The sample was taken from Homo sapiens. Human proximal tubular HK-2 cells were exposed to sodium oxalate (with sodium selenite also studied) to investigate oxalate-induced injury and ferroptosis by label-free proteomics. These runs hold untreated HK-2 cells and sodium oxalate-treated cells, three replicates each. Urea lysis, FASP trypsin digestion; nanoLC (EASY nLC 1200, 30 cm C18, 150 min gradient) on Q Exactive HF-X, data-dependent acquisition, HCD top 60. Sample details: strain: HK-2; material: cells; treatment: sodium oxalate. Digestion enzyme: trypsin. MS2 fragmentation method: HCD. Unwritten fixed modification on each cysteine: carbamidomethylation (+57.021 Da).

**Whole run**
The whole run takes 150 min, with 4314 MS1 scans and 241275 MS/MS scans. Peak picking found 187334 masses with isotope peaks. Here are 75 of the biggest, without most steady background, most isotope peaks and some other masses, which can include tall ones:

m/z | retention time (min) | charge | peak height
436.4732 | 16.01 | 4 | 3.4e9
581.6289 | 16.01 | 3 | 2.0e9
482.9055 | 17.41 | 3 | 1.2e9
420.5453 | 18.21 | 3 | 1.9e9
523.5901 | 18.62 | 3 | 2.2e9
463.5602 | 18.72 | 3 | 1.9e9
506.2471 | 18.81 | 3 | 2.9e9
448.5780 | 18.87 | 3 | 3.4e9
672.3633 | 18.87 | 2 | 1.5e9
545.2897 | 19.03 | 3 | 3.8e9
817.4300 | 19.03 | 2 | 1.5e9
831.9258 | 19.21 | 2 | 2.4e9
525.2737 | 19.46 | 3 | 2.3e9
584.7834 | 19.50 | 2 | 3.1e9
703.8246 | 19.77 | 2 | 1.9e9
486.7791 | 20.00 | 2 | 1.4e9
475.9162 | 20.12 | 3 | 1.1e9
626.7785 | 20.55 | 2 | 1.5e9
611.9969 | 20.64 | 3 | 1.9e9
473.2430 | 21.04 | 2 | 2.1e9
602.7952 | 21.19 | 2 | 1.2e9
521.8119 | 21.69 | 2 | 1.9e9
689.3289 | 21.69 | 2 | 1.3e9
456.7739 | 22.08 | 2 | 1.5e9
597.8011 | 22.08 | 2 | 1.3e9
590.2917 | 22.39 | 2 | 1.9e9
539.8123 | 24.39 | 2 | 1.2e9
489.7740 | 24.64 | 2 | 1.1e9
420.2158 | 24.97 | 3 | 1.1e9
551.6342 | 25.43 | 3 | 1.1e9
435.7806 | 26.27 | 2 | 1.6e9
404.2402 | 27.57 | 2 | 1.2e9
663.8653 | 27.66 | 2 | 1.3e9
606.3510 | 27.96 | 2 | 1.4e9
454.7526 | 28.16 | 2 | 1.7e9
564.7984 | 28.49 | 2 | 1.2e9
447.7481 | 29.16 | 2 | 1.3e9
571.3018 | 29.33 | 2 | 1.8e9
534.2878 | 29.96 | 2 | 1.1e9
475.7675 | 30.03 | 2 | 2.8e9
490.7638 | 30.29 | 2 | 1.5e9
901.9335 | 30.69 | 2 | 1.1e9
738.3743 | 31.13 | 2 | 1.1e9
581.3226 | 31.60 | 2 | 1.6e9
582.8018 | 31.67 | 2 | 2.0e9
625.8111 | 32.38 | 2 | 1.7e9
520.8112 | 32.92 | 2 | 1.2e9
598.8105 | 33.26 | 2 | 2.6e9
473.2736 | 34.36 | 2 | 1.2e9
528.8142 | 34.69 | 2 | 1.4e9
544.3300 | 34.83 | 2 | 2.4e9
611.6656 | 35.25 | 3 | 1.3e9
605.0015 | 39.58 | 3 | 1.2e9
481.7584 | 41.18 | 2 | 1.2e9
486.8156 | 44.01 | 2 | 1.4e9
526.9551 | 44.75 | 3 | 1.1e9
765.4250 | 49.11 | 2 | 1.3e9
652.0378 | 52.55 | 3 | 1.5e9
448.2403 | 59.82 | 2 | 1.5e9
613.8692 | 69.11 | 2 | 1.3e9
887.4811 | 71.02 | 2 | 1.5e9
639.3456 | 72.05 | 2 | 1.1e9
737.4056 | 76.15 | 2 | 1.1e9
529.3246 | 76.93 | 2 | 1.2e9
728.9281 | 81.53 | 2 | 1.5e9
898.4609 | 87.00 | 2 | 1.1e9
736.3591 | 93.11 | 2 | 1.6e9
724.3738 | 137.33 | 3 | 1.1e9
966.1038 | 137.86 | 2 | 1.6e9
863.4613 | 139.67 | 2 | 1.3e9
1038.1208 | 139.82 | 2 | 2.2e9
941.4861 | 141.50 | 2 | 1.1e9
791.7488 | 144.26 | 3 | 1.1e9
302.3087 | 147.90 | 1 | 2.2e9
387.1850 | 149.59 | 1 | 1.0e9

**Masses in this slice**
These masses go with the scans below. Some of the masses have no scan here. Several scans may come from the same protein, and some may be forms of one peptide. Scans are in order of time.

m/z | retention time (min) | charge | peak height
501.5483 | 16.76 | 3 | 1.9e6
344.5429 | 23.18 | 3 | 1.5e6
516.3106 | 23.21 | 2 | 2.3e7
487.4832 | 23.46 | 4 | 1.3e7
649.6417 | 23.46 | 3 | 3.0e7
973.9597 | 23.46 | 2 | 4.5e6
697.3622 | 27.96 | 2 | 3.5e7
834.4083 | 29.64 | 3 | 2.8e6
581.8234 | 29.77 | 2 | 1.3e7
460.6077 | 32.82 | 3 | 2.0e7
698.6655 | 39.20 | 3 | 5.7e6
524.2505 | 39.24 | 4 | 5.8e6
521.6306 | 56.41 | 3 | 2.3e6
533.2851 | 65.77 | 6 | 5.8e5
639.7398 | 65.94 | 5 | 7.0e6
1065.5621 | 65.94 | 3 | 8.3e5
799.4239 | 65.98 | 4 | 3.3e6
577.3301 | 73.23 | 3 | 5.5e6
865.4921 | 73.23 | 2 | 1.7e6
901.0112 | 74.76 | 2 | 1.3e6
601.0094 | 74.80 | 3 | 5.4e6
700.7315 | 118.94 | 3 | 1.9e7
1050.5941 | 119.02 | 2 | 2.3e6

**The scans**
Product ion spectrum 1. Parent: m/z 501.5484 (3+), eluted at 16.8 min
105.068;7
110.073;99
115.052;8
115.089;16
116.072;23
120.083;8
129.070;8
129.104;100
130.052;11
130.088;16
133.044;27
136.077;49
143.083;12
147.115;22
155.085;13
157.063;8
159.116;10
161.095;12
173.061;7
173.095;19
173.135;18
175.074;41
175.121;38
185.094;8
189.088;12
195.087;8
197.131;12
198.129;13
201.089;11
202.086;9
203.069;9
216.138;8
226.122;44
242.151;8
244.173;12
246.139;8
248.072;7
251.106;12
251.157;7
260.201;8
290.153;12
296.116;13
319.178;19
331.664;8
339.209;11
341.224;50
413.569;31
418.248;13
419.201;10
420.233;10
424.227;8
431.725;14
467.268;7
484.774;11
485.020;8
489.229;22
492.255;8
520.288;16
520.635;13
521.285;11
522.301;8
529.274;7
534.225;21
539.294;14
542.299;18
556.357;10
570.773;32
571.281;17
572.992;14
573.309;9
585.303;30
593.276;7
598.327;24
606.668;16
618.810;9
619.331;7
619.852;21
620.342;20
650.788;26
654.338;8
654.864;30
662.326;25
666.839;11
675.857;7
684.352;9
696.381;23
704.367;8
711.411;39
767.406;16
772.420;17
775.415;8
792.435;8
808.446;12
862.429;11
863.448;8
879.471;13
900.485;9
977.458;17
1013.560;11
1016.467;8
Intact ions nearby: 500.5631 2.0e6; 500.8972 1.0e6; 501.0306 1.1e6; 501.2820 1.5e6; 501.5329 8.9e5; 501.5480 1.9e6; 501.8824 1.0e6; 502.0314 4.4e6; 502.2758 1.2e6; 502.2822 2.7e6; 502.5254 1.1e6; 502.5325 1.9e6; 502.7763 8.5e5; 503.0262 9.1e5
Likeliest peptide: DSCYDSIKDEDR
Confidence: 0.95
Assignments: 133.044: imm. C(cam); 136.077: imm. Y; 175.074: a2+; 175.121: y1+; 203.069: b2+; 290.153: y2+; 331.664: y5++; 419.201: y3+; 431.725: y7++; 489.229: y8++; 534.225: y4+; 570.773: y9++; 650.788: y10++; 662.326: y5+; 775.415: y6+; 862.429: y7+; 977.458: y8+

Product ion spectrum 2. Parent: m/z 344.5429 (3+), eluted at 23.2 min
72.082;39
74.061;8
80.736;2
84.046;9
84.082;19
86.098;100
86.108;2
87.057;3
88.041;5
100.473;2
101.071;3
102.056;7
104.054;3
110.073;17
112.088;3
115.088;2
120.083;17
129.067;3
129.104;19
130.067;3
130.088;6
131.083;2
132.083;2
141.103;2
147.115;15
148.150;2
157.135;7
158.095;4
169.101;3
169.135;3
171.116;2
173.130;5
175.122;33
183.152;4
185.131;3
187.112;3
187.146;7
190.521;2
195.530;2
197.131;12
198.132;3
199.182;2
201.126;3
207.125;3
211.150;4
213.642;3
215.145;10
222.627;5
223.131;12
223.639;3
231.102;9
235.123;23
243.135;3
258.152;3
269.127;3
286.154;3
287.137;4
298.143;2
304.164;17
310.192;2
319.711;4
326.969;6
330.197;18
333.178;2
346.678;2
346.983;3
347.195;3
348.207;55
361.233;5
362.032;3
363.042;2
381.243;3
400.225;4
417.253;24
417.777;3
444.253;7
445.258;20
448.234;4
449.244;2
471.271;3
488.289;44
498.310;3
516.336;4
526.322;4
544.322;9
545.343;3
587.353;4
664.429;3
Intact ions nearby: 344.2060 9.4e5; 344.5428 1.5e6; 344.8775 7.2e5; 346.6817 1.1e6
Likeliest peptide: HPLPVALER
Confidence: 0.99
Assignments: 72.082: imm. V; 84.046: imm. E-H2O; 86.098: imm. L/I; 102.056: imm. E; 110.073: imm. H; 112.088: imm. R-NH3; 157.135: int. AL-CO; 158.095: y1-NH3+; 169.135: int. PV-CO; 171.116: int. VA; 175.122: y1+; 185.131: int. AL; 197.131: int. PV; 207.125: a2+; 223.131: b4++; 235.123: b2+; 243.135: int. LE; 286.154: y2-H2O+; 287.137: y2-NH3+; 304.164: y2+; 330.197: b3-H2O+; 348.207: b3+; 400.225: y3-NH3+; 417.253: y3+; 445.258: b4+; 488.289: y4+; 516.336: a5+; 526.322: b5-H2O+; 544.322: b5+; 587.353: y5+

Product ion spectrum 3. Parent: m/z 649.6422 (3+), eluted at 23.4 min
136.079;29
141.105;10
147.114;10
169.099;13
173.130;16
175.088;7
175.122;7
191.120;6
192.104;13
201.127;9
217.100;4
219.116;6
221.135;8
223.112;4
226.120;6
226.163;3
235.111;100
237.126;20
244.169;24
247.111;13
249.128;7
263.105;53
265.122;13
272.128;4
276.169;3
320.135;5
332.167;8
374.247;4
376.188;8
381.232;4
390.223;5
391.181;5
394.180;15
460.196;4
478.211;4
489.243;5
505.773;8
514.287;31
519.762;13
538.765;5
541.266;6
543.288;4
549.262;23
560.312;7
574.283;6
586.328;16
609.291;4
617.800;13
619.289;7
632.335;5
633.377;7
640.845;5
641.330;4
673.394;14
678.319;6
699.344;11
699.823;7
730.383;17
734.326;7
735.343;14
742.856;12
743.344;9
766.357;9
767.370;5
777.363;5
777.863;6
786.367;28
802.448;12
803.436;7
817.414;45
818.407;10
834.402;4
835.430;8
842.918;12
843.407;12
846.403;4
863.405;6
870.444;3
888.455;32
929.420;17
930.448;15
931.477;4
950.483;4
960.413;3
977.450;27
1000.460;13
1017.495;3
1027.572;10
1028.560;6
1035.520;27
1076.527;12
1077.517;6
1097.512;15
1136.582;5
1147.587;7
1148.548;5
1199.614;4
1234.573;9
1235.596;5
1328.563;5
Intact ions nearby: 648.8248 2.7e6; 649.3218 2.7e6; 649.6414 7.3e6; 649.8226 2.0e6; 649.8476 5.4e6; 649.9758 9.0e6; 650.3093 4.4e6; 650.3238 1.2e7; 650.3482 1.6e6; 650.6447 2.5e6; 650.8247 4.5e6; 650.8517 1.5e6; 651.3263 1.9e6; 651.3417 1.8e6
Likeliest peptide: DFLSSYSAVNQGHCHPK
Confidence: 0.99
Assignments: 136.079: imm. Y; 147.114: y1+; 191.120: y3++; 235.111: a2+; 244.169: y2+; 263.105: b2+; 376.188: b3+; 381.232: y3+; 538.765: y9++; 541.266: y4+; 574.283: y10++; 609.291: y11-NH3++; 617.800: y11++; 678.319: y5+; 699.344: y12++; 734.326: y13-NH3++; 735.343: y6+; 742.856: y13++; 777.363: y14-H2O++; 777.863: y14-NH3++; 786.367: y14++; 834.402: y15-NH3++; 842.918: y15++; 863.405: y7+; 960.413: y8-NH3+; 977.450: y8+; 1076.527: y9+; 1234.573: y11+

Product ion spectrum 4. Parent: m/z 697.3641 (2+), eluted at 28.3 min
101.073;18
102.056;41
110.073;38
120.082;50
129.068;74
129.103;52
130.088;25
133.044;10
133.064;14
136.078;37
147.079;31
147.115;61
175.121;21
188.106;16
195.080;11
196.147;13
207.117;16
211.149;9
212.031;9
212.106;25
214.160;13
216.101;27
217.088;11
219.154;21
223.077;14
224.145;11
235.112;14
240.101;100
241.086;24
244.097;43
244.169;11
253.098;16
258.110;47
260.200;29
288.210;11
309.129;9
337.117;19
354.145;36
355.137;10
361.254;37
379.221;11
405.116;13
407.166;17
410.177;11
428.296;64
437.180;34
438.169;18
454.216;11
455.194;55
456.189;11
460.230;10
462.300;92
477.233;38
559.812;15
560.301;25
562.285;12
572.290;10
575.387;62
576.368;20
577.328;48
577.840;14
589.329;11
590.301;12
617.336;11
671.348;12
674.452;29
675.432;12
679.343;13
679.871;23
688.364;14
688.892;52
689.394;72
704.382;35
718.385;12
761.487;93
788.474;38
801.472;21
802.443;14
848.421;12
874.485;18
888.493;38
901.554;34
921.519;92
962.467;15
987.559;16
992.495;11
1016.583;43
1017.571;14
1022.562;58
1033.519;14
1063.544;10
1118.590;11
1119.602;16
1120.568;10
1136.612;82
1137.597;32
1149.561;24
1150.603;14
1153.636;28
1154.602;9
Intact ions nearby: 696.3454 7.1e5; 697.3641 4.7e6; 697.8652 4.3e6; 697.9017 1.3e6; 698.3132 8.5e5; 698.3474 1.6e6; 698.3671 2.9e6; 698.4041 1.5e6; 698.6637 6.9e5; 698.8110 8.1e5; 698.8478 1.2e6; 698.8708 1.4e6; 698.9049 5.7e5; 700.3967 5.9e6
Likeliest peptide: EQNTCSVITTLK
Confidence: 0.99
Assignments: 101.073: imm. Q; 102.056: a1+; 129.103: y1-H2O+; 130.088: y1-NH3+; 133.044: imm. C(cam); 147.115: y1+; 240.101: b2-H2O+; 241.086: b2-NH3+; 258.110: b2+; 260.200: y2+; 354.145: b3-H2O+; 361.254: y3+; 455.194: b4-H2O+; 460.230: int. CSVI; 462.300: y4+; 559.812: y10-H2O++; 560.301: y10-NH3++; 575.387: y5+; 674.452: y6+; 688.364: precursor-H2O++; 761.487: y7+; 921.519: y8+; 1022.562: y9+; 1118.590: y10-H2O+; 1136.612: y10+

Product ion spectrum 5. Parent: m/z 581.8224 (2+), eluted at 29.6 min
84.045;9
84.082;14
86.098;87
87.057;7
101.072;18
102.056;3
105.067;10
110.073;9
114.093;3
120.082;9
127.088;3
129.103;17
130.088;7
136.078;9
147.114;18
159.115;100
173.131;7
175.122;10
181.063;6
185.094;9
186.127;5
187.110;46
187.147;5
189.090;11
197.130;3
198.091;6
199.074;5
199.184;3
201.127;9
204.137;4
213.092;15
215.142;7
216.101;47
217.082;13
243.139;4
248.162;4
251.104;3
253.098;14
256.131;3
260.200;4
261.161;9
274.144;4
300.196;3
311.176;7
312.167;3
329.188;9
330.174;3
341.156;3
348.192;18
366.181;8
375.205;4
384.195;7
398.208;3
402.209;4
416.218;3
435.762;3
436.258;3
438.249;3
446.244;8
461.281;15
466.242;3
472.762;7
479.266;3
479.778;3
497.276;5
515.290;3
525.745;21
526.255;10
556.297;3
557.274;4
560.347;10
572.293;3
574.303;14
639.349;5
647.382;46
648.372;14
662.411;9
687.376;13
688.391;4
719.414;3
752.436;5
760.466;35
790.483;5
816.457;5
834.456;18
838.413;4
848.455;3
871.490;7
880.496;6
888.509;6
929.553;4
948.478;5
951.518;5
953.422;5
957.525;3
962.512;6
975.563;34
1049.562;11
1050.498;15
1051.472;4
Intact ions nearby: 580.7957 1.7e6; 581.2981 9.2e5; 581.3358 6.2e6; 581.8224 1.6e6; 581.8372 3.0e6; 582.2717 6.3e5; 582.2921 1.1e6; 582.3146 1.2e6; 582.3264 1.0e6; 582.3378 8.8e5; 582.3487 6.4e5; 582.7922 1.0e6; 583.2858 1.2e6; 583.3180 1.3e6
Likeliest peptide: ISQFLQAAER
Confidence: 0.95
Assignments: 84.045: imm. E-H2O; 86.098: imm. L/I; 101.072: imm. Q; 102.056: imm. E; 120.082: imm. F; 173.131: a2+; 175.122: y1+; 201.127: b2+; 311.176: b3-H2O+; 329.188: b3+; 375.205: y3+; 446.244: y4+; 472.762: y8-H2O++; 556.297: y5-H2O+; 557.274: y5-NH3+; 574.303: y5+; 687.376: y6+; 816.457: y7-H2O+; 834.456: y7+; 962.512: y8+; 1049.562: y9+

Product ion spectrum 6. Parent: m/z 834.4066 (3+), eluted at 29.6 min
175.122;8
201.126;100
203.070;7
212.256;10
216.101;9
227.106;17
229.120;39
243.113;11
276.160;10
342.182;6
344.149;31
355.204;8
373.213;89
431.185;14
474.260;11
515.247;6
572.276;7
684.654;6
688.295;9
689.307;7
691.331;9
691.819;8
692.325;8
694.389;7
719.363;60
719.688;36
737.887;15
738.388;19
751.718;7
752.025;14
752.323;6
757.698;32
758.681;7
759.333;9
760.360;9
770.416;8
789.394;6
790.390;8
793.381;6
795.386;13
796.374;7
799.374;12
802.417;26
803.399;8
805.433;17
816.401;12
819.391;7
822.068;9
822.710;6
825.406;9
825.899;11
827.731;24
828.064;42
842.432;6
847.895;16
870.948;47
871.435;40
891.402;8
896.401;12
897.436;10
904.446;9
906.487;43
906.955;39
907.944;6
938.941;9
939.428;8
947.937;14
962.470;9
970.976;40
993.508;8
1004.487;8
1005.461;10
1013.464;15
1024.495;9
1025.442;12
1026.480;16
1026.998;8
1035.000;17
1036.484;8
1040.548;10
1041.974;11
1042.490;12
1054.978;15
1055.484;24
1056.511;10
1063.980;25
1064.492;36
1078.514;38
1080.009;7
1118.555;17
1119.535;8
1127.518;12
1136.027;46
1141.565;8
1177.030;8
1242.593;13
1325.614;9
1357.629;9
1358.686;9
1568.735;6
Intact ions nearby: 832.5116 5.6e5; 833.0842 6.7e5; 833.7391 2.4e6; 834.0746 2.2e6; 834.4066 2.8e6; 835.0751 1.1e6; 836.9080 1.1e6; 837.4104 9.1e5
Likeliest peptide: no reliable match

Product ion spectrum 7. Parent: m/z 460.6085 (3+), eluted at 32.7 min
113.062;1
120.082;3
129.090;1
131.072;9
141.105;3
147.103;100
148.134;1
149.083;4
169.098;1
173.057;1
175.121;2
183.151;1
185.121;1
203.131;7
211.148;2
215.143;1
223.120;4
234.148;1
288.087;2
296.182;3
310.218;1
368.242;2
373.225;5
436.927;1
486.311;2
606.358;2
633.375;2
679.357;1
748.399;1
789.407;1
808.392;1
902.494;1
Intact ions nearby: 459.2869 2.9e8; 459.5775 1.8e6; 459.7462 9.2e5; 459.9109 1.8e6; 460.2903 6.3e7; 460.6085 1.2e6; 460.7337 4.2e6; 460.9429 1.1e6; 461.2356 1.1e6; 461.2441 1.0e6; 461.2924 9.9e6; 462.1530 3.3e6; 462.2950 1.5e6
Likeliest peptide: APPLVIKEDELR
Confidence: 0.65
Assignments: 141.105: a2+; 169.098: b2+; 175.121: y1+; 436.927: y11+++; 606.358: y10++; 789.407: y6+; 902.494: y7+

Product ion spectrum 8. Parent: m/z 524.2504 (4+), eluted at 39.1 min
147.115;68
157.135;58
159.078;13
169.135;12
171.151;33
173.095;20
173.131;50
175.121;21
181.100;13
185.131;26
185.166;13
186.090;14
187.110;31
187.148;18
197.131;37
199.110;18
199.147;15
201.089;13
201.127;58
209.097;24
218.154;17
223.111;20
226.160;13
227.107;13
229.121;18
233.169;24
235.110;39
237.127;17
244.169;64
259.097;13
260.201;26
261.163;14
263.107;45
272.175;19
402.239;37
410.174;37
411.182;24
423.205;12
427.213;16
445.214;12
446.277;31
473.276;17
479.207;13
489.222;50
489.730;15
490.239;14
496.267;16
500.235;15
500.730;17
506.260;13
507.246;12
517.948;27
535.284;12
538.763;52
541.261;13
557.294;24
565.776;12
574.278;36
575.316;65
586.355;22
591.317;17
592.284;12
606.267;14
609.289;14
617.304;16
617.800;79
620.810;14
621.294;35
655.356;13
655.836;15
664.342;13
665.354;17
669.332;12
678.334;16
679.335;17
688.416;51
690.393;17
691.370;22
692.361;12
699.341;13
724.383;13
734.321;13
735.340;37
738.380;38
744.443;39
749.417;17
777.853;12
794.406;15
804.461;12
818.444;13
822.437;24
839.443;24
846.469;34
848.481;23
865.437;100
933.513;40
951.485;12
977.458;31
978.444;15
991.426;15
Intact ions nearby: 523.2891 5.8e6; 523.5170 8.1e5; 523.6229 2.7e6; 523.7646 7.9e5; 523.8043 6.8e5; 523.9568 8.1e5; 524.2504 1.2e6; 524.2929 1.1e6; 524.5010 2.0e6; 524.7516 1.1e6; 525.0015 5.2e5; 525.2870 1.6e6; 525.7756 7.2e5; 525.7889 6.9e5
Relative to scan 3, this peptide measures about 147.07 Da heavier. Recurring here: that scan's y4+, y5+, y6+, y8+, y9++, y10++, y11++ and y12++. Moved by the same mass: that scan's b2+ to 410.174 (b3+ here).
Likeliest peptide: FDFLSSYSAVNQGHCHPK
Confidence: 0.99
Assignments: 147.115: y1+; 235.110: a2+; 244.169: y2+; 263.107: b2+; 410.174: b3+; 489.222: y8++; 538.763: y9++; 541.261: y4+; 565.776: y10-NH3++; 574.278: y10++; 592.284: b5-H2O+; 609.289: y11-NH3++; 617.800: y11++; 678.334: y5+; 699.341: y12++; 734.321: y13-NH3++; 735.340: y6+; 777.853: y14-NH3++; 977.458: y8+

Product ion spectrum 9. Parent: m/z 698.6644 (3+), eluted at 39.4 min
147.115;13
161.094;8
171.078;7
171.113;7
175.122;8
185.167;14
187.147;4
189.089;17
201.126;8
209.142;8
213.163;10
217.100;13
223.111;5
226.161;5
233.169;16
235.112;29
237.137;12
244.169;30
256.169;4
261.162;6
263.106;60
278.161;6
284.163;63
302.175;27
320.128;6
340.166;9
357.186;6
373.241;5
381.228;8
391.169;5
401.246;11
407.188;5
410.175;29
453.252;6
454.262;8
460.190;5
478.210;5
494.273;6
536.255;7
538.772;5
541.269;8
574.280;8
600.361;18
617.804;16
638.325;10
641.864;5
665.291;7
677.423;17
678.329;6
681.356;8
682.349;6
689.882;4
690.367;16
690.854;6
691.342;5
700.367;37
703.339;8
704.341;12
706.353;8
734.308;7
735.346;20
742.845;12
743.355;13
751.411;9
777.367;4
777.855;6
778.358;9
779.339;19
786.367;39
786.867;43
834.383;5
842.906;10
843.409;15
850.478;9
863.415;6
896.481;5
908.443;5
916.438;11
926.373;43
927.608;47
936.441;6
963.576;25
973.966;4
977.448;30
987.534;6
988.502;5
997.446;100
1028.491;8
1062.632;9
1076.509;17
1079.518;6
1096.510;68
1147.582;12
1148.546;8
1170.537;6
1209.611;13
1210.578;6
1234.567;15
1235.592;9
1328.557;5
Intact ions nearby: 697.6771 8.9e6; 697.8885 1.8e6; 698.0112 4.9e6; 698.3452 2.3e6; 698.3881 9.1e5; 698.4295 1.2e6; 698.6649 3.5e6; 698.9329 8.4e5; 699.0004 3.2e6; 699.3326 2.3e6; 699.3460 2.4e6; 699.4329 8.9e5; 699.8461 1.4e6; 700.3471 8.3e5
The same neutral mass as scan 8, in a different charge state and at about the same time. The peaks in common include scan 8's y1+, y2+, y4+, y5+, y6+, y8+, y10++ and y11++.
Likeliest peptide: FDFLSSYSAVNQGHCHPK
Confidence: 0.99
Assignments: 147.115: y1+; 235.112: a2+; 244.169: y2+; 263.106: b2+; 381.228: y3+; 410.175: b3+; 541.269: y4+; 574.280: y10++; 617.804: y11++; 678.329: y5+; 735.346: y6+; 742.845: y13++; 777.367: b14++; 777.855: y14-NH3++; 778.358: y14-NH3++ M+1; 786.367: y14++; 786.867: y14++ M+1; 834.383: y15-NH3++; 842.906: y15++; 843.409: y15++ M+1; 863.415: y7+; 916.438: y16++; 973.966: y17++; 977.448: y8+; 1076.509: y9+

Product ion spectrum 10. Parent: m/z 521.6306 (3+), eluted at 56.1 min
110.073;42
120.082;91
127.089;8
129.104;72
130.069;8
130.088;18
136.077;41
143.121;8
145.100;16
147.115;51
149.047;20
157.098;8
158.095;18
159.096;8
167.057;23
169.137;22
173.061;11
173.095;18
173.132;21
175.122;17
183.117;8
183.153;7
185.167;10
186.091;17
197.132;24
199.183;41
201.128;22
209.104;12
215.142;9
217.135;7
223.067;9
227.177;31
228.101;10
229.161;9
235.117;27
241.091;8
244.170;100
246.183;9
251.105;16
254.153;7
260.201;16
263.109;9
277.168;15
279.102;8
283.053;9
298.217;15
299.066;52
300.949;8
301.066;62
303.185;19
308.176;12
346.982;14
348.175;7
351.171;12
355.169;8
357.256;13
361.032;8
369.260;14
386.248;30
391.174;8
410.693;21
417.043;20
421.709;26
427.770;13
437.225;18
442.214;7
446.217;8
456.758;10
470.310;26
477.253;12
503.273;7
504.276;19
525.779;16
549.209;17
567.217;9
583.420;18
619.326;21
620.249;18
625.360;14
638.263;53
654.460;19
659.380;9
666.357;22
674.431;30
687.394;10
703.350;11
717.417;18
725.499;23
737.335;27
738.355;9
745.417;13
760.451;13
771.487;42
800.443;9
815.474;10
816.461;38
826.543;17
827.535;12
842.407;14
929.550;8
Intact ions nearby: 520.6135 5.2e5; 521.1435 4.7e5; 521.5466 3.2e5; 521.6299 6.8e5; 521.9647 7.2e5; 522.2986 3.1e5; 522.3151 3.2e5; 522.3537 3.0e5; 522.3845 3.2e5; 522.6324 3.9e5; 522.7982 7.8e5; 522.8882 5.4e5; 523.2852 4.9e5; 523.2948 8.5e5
Likeliest peptide: EGHQDAVTAALLIPK
Confidence: 0.99
Assignments: 110.073: imm. H; 129.104: y1-H2O+; 130.088: y1-NH3+; 147.115: y1+; 244.170: y2+; 298.217: int. ALL; 357.256: y3+; 410.693: b8-H2O++; 549.209: b5-H2O+; 567.217: b5+; 583.420: y5+; 620.249: b6-H2O+; 638.263: b6+; 654.460: y6+; 717.417: y14++; 725.499: y7+; 737.335: b7+; 826.543: y8+

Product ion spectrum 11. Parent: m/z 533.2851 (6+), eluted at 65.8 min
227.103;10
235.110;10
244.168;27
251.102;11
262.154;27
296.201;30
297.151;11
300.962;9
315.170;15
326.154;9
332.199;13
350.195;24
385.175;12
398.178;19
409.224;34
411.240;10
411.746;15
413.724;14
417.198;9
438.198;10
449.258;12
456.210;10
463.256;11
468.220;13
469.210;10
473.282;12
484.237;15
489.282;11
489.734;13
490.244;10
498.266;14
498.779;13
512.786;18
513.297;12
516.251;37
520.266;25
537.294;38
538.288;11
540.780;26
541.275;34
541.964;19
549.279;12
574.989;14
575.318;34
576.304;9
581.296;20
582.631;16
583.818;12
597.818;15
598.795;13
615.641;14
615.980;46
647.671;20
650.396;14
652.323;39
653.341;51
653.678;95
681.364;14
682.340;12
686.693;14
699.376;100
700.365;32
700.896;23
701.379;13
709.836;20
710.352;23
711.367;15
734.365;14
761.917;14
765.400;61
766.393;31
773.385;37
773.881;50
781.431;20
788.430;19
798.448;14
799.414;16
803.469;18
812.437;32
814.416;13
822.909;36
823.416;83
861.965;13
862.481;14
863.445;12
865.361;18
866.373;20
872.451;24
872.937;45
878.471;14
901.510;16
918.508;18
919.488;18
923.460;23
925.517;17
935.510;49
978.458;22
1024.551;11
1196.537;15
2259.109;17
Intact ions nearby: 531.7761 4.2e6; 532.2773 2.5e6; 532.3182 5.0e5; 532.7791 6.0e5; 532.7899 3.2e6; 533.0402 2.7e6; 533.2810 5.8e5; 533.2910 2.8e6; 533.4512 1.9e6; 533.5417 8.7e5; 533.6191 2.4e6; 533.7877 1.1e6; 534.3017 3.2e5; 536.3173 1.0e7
Likeliest peptide: AFLMQHAPANDYLVTSHIHLHVPEGATPK
Confidence: 0.99
Assignments: 244.168: y2+; 332.199: b3+; 350.195: y10+++; 456.210: int. PEGAT; 473.282: y5+; 484.237: b9++; 520.266: int. FLMQ; 541.275: b10++; 541.964: y15+++; 574.989: y16+++; 598.795: b11++; 681.364: y7-H2O+; 682.340: y7-NH3+; 699.376: y7+; 710.352: b6-H2O+; 761.917: y14++; 798.448: y8+; 799.414: y22+++; 812.437: y15++; 861.965: y16++; 918.508: y17++; 935.510: y9+; 1196.537: b11+

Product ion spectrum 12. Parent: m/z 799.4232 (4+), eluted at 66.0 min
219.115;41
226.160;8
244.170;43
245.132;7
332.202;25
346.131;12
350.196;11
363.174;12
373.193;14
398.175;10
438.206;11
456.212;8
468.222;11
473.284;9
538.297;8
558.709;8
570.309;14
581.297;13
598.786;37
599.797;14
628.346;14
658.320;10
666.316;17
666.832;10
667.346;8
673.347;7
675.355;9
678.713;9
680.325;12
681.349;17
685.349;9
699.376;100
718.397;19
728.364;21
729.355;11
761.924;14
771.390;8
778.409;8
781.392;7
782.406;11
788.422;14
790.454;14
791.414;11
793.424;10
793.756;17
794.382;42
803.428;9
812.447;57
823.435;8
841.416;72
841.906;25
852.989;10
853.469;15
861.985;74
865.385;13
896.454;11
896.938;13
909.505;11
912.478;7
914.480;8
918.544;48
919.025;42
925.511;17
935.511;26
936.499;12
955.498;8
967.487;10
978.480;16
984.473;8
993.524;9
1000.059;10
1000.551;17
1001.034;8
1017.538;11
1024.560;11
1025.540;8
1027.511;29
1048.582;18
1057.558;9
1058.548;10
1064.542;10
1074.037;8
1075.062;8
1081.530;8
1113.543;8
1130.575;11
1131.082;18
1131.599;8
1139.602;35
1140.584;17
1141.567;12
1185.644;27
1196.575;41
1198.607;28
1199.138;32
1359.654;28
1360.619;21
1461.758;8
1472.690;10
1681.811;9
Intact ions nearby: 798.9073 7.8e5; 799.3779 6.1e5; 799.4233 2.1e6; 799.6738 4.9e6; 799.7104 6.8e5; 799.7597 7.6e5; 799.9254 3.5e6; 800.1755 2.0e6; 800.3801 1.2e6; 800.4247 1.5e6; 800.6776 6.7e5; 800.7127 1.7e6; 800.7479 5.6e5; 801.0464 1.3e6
The same neutral mass as scan 11, in a different charge state and at about the same time. Recurring here: scan 11's y2+, y5+, y7+, y9+, y10+++, y14++, y15++ and y16++.
Likeliest peptide: AFLMQHAPANDYLVTSHIHLHVPEGATPK
Confidence: 0.99
Assignments: 219.115: b2+; 244.170: y2+; 332.202: b3+; 350.196: y10+++; 373.193: int. LMQ; 456.212: int. PEGAT; 473.284: y5+; 598.786: b11++; 680.325: b12++; 681.349: y7-H2O+; 699.376: y7+; 718.397: y13++; 728.364: b6+; 761.924: y14++; 781.392: b7-H2O+; 803.428: y15-H2O++; 812.447: y15++; 853.469: y16-NH3++; 861.985: y16++; 896.454: b8+; 909.505: y17-H2O++; 935.511: y9+; 967.487: b9+; 984.473: b27+++; 1000.059: y18++; 1048.582: y10+; 1057.558: y19++; 1074.037: b19++; 1081.530: b10+; 1130.575: b20++; 1131.082: b20++ M+1; 1141.567: y21-NH3++; 1185.644: y11+; 1196.575: b11+; 1198.607: y22++; 1359.654: b12+; 1472.690: b13+

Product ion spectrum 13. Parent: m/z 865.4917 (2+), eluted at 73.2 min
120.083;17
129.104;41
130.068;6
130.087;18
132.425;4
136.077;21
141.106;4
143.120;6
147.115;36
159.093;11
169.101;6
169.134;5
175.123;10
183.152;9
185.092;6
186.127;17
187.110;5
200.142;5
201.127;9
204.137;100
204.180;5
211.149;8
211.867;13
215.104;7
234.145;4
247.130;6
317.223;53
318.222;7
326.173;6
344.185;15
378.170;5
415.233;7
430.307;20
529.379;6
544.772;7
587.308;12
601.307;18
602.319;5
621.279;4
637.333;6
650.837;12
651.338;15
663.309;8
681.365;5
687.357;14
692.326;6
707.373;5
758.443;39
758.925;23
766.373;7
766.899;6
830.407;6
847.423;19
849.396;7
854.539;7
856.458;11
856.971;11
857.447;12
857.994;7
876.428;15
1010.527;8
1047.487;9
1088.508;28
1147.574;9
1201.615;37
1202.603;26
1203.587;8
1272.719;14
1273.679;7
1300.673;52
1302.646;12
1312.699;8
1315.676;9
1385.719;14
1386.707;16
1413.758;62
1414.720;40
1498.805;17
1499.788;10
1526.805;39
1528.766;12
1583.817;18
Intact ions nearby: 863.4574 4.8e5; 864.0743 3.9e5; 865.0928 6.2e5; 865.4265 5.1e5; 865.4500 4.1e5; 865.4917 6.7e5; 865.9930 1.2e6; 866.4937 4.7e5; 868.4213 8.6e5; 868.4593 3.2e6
Likeliest peptide: VDYENVRPDIVLLGK
Confidence: 0.99
Assignments: 129.104: y1-H2O+; 130.087: y1-NH3+; 136.077: imm. Y; 147.115: y1+; 186.127: y2-H2O+; 187.110: a2+; 204.137: y2+; 215.104: b2+; 317.223: y3+; 326.173: int. PDI; 378.170: b3+; 430.307: y4+; 529.379: y5+; 601.307: b10++; 650.837: b11++; 651.338: b11++ M+1; 707.373: b12++; 758.443: y13++; 854.539: y8+; 856.971: precursor-NH3++; 876.428: b7+; 1088.508: b9+; 1201.615: b10+; 1300.673: b11+; 1413.758: b12+; 1526.805: b13+

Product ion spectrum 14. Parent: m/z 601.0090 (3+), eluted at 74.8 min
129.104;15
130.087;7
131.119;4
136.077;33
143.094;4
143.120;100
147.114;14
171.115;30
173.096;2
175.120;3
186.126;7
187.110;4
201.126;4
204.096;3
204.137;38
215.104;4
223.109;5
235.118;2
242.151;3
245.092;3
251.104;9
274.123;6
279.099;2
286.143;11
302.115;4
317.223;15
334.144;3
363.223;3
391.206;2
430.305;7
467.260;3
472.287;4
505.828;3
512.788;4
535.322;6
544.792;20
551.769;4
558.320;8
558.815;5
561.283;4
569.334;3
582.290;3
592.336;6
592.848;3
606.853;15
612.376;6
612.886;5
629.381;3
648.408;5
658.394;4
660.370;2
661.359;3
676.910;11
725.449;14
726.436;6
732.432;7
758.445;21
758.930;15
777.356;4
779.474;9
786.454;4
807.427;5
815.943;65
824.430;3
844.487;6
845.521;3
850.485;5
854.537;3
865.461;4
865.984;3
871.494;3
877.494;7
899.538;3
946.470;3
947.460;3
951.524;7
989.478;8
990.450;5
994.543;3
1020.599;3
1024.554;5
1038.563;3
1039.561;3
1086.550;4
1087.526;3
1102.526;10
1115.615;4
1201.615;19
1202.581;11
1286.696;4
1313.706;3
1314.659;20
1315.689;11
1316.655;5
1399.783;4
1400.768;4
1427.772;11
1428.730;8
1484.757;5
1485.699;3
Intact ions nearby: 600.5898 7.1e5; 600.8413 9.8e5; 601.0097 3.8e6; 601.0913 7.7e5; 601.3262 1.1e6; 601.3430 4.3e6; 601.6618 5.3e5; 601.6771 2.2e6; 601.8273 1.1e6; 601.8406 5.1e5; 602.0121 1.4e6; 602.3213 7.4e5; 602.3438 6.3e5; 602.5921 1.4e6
Against scan 13, this peptide measures about 71.04 Da heavier. The peaks in common include scan 13's y1+, y2+, y3+, y4+, y8+ and y13++. Moved by the same mass: that scan's b2+ to 286.143 (b3+ here), b7+ to 947.460 (b8+ here).
Likeliest peptide: AVDYENVRPDIVLLGK
Confidence: 0.99
Assignments: 129.104: y1-H2O+; 130.087: y1-NH3+; 136.077: imm. Y; 143.120: a2+; 147.114: y1+; 171.115: b2+; 186.126: y2-H2O+; 187.110: y2-NH3+; 204.137: y2+; 215.104: int. VD; 251.104: int. DY-CO; 279.099: int. DY; 286.143: b3+; 317.223: y3+; 430.305: y4+; 505.828: y9++; 612.376: y11++; 676.910: y12++; 758.445: y13++; 807.427: y14-NH3++; 815.943: y14++; 854.537: y8+; 865.461: y15++; 947.460: b8+; 1484.757: b13+

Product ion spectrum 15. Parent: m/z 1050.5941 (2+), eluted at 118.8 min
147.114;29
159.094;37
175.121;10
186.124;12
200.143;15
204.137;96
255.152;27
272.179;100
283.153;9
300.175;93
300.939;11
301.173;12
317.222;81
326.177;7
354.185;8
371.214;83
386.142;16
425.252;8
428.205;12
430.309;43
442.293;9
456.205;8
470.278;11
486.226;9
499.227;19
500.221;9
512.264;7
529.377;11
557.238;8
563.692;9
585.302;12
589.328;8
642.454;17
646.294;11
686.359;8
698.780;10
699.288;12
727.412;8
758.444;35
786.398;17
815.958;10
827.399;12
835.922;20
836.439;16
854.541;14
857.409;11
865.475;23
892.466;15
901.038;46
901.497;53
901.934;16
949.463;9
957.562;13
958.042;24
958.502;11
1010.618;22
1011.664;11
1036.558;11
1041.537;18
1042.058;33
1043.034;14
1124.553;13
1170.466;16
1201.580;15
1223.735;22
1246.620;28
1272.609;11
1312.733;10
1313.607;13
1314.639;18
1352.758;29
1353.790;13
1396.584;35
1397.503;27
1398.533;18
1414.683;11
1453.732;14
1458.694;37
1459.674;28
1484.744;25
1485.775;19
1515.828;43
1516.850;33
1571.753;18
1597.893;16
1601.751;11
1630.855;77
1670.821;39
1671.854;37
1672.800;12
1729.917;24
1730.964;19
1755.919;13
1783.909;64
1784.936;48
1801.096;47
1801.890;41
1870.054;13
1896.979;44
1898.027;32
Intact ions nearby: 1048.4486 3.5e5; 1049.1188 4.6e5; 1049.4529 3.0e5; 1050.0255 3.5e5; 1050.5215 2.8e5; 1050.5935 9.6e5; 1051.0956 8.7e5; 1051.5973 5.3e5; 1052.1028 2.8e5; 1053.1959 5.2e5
Relative to scan 14, this peptide measures about 299.17 Da heavier. Shared peaks include that scan's y1+, y2+, y3+, y4+, y8+, y13++, y14++ and y15++. Shifted by that mass: scan 14's b2+ to 470.278 (b4+ here), b3+ to 585.302 (b5+ here), b8+ to 1246.620 (b10+ here), b13+ to 1783.909 (b15+ here).
Likeliest peptide: WLAVDYENVRPDIVLLGK
Confidence: 0.99
Assignments: 147.114: y1+; 159.094: imm. W; 186.124: y2-H2O+; 204.137: y2+; 272.179: a2+; 300.175: b2+; 317.222: y3+; 371.214: b3+; 430.309: y4+; 470.278: b4+; 529.377: y5+; 585.302: b5+; 642.454: y6+; 758.444: y13++; 786.398: b13++; 815.958: y14++; 835.922: b14++; 854.541: y8+; 865.475: y15++; 892.466: b15++; 1010.618: y9+; 1042.058: precursor-NH3++; 1223.735: y11+; 1246.620: b10+; 1458.694: b12+; 1515.828: y13+; 1630.855: y14+; 1670.821: b14+; 1729.917: y15+; 1783.909: b15+

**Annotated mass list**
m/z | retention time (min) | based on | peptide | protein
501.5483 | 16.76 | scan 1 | DSCYDSIKDEDR | WDFY1
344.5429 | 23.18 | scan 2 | HPLPVALER | OAT
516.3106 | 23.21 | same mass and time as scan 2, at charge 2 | HPLPVALER | OAT
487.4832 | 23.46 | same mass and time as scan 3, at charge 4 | DFLSSYSAVNQGHCHPK | OAT
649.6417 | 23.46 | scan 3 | DFLSSYSAVNQGHCHPK | OAT
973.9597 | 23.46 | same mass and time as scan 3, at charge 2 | DFLSSYSAVNQGHCHPK | OAT
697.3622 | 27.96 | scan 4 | EQNTCSVITTLK | WDFY1
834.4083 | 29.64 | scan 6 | no label | -
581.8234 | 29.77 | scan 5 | ISQFLQAAER | TAGLN2
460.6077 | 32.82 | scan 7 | APPLVIKEDELR (uncertain) | OAT, if the peptide is right
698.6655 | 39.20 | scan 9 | FDFLSSYSAVNQGHCHPK | OAT
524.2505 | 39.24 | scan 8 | FDFLSSYSAVNQGHCHPK | OAT
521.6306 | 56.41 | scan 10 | EGHQDAVTAALLIPK | WDFY1
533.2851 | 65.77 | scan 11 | AFLMQHAPANDYLVTSHIHLHVPEGATPK | LONP1
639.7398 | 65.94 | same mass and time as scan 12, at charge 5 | AFLMQHAPANDYLVTSHIHLHVPEGATPK | LONP1
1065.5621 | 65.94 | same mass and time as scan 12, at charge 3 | AFLMQHAPANDYLVTSHIHLHVPEGATPK | LONP1
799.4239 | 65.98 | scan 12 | AFLMQHAPANDYLVTSHIHLHVPEGATPK | LONP1
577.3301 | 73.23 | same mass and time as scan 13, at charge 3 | VDYENVRPDIVLLGK | OAT
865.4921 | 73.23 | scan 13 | VDYENVRPDIVLLGK | OAT
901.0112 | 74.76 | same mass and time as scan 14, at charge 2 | AVDYENVRPDIVLLGK | OAT
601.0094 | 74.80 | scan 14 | AVDYENVRPDIVLLGK | OAT
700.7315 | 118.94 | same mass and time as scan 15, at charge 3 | WLAVDYENVRPDIVLLGK | OAT
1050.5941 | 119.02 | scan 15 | WLAVDYENVRPDIVLLGK | OAT

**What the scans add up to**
- Scans 1, 4 and 10: 3 peptides of WD repeat and FYVE domain-containing protein 1 (WDFY1, Q8IWB7). These scans cover residues 21-35, 185-196 and 345-356 of its 410 residues.
- Scans 2, 3, 8, 9, 13, 14 and 15: 6 peptides of Ornithine aminotransferase, mitochondrial (OAT, P04181). These scans cover residues 56-64, 79-96 and 275-292 of its 439 residues. Scan 7 may belong here too.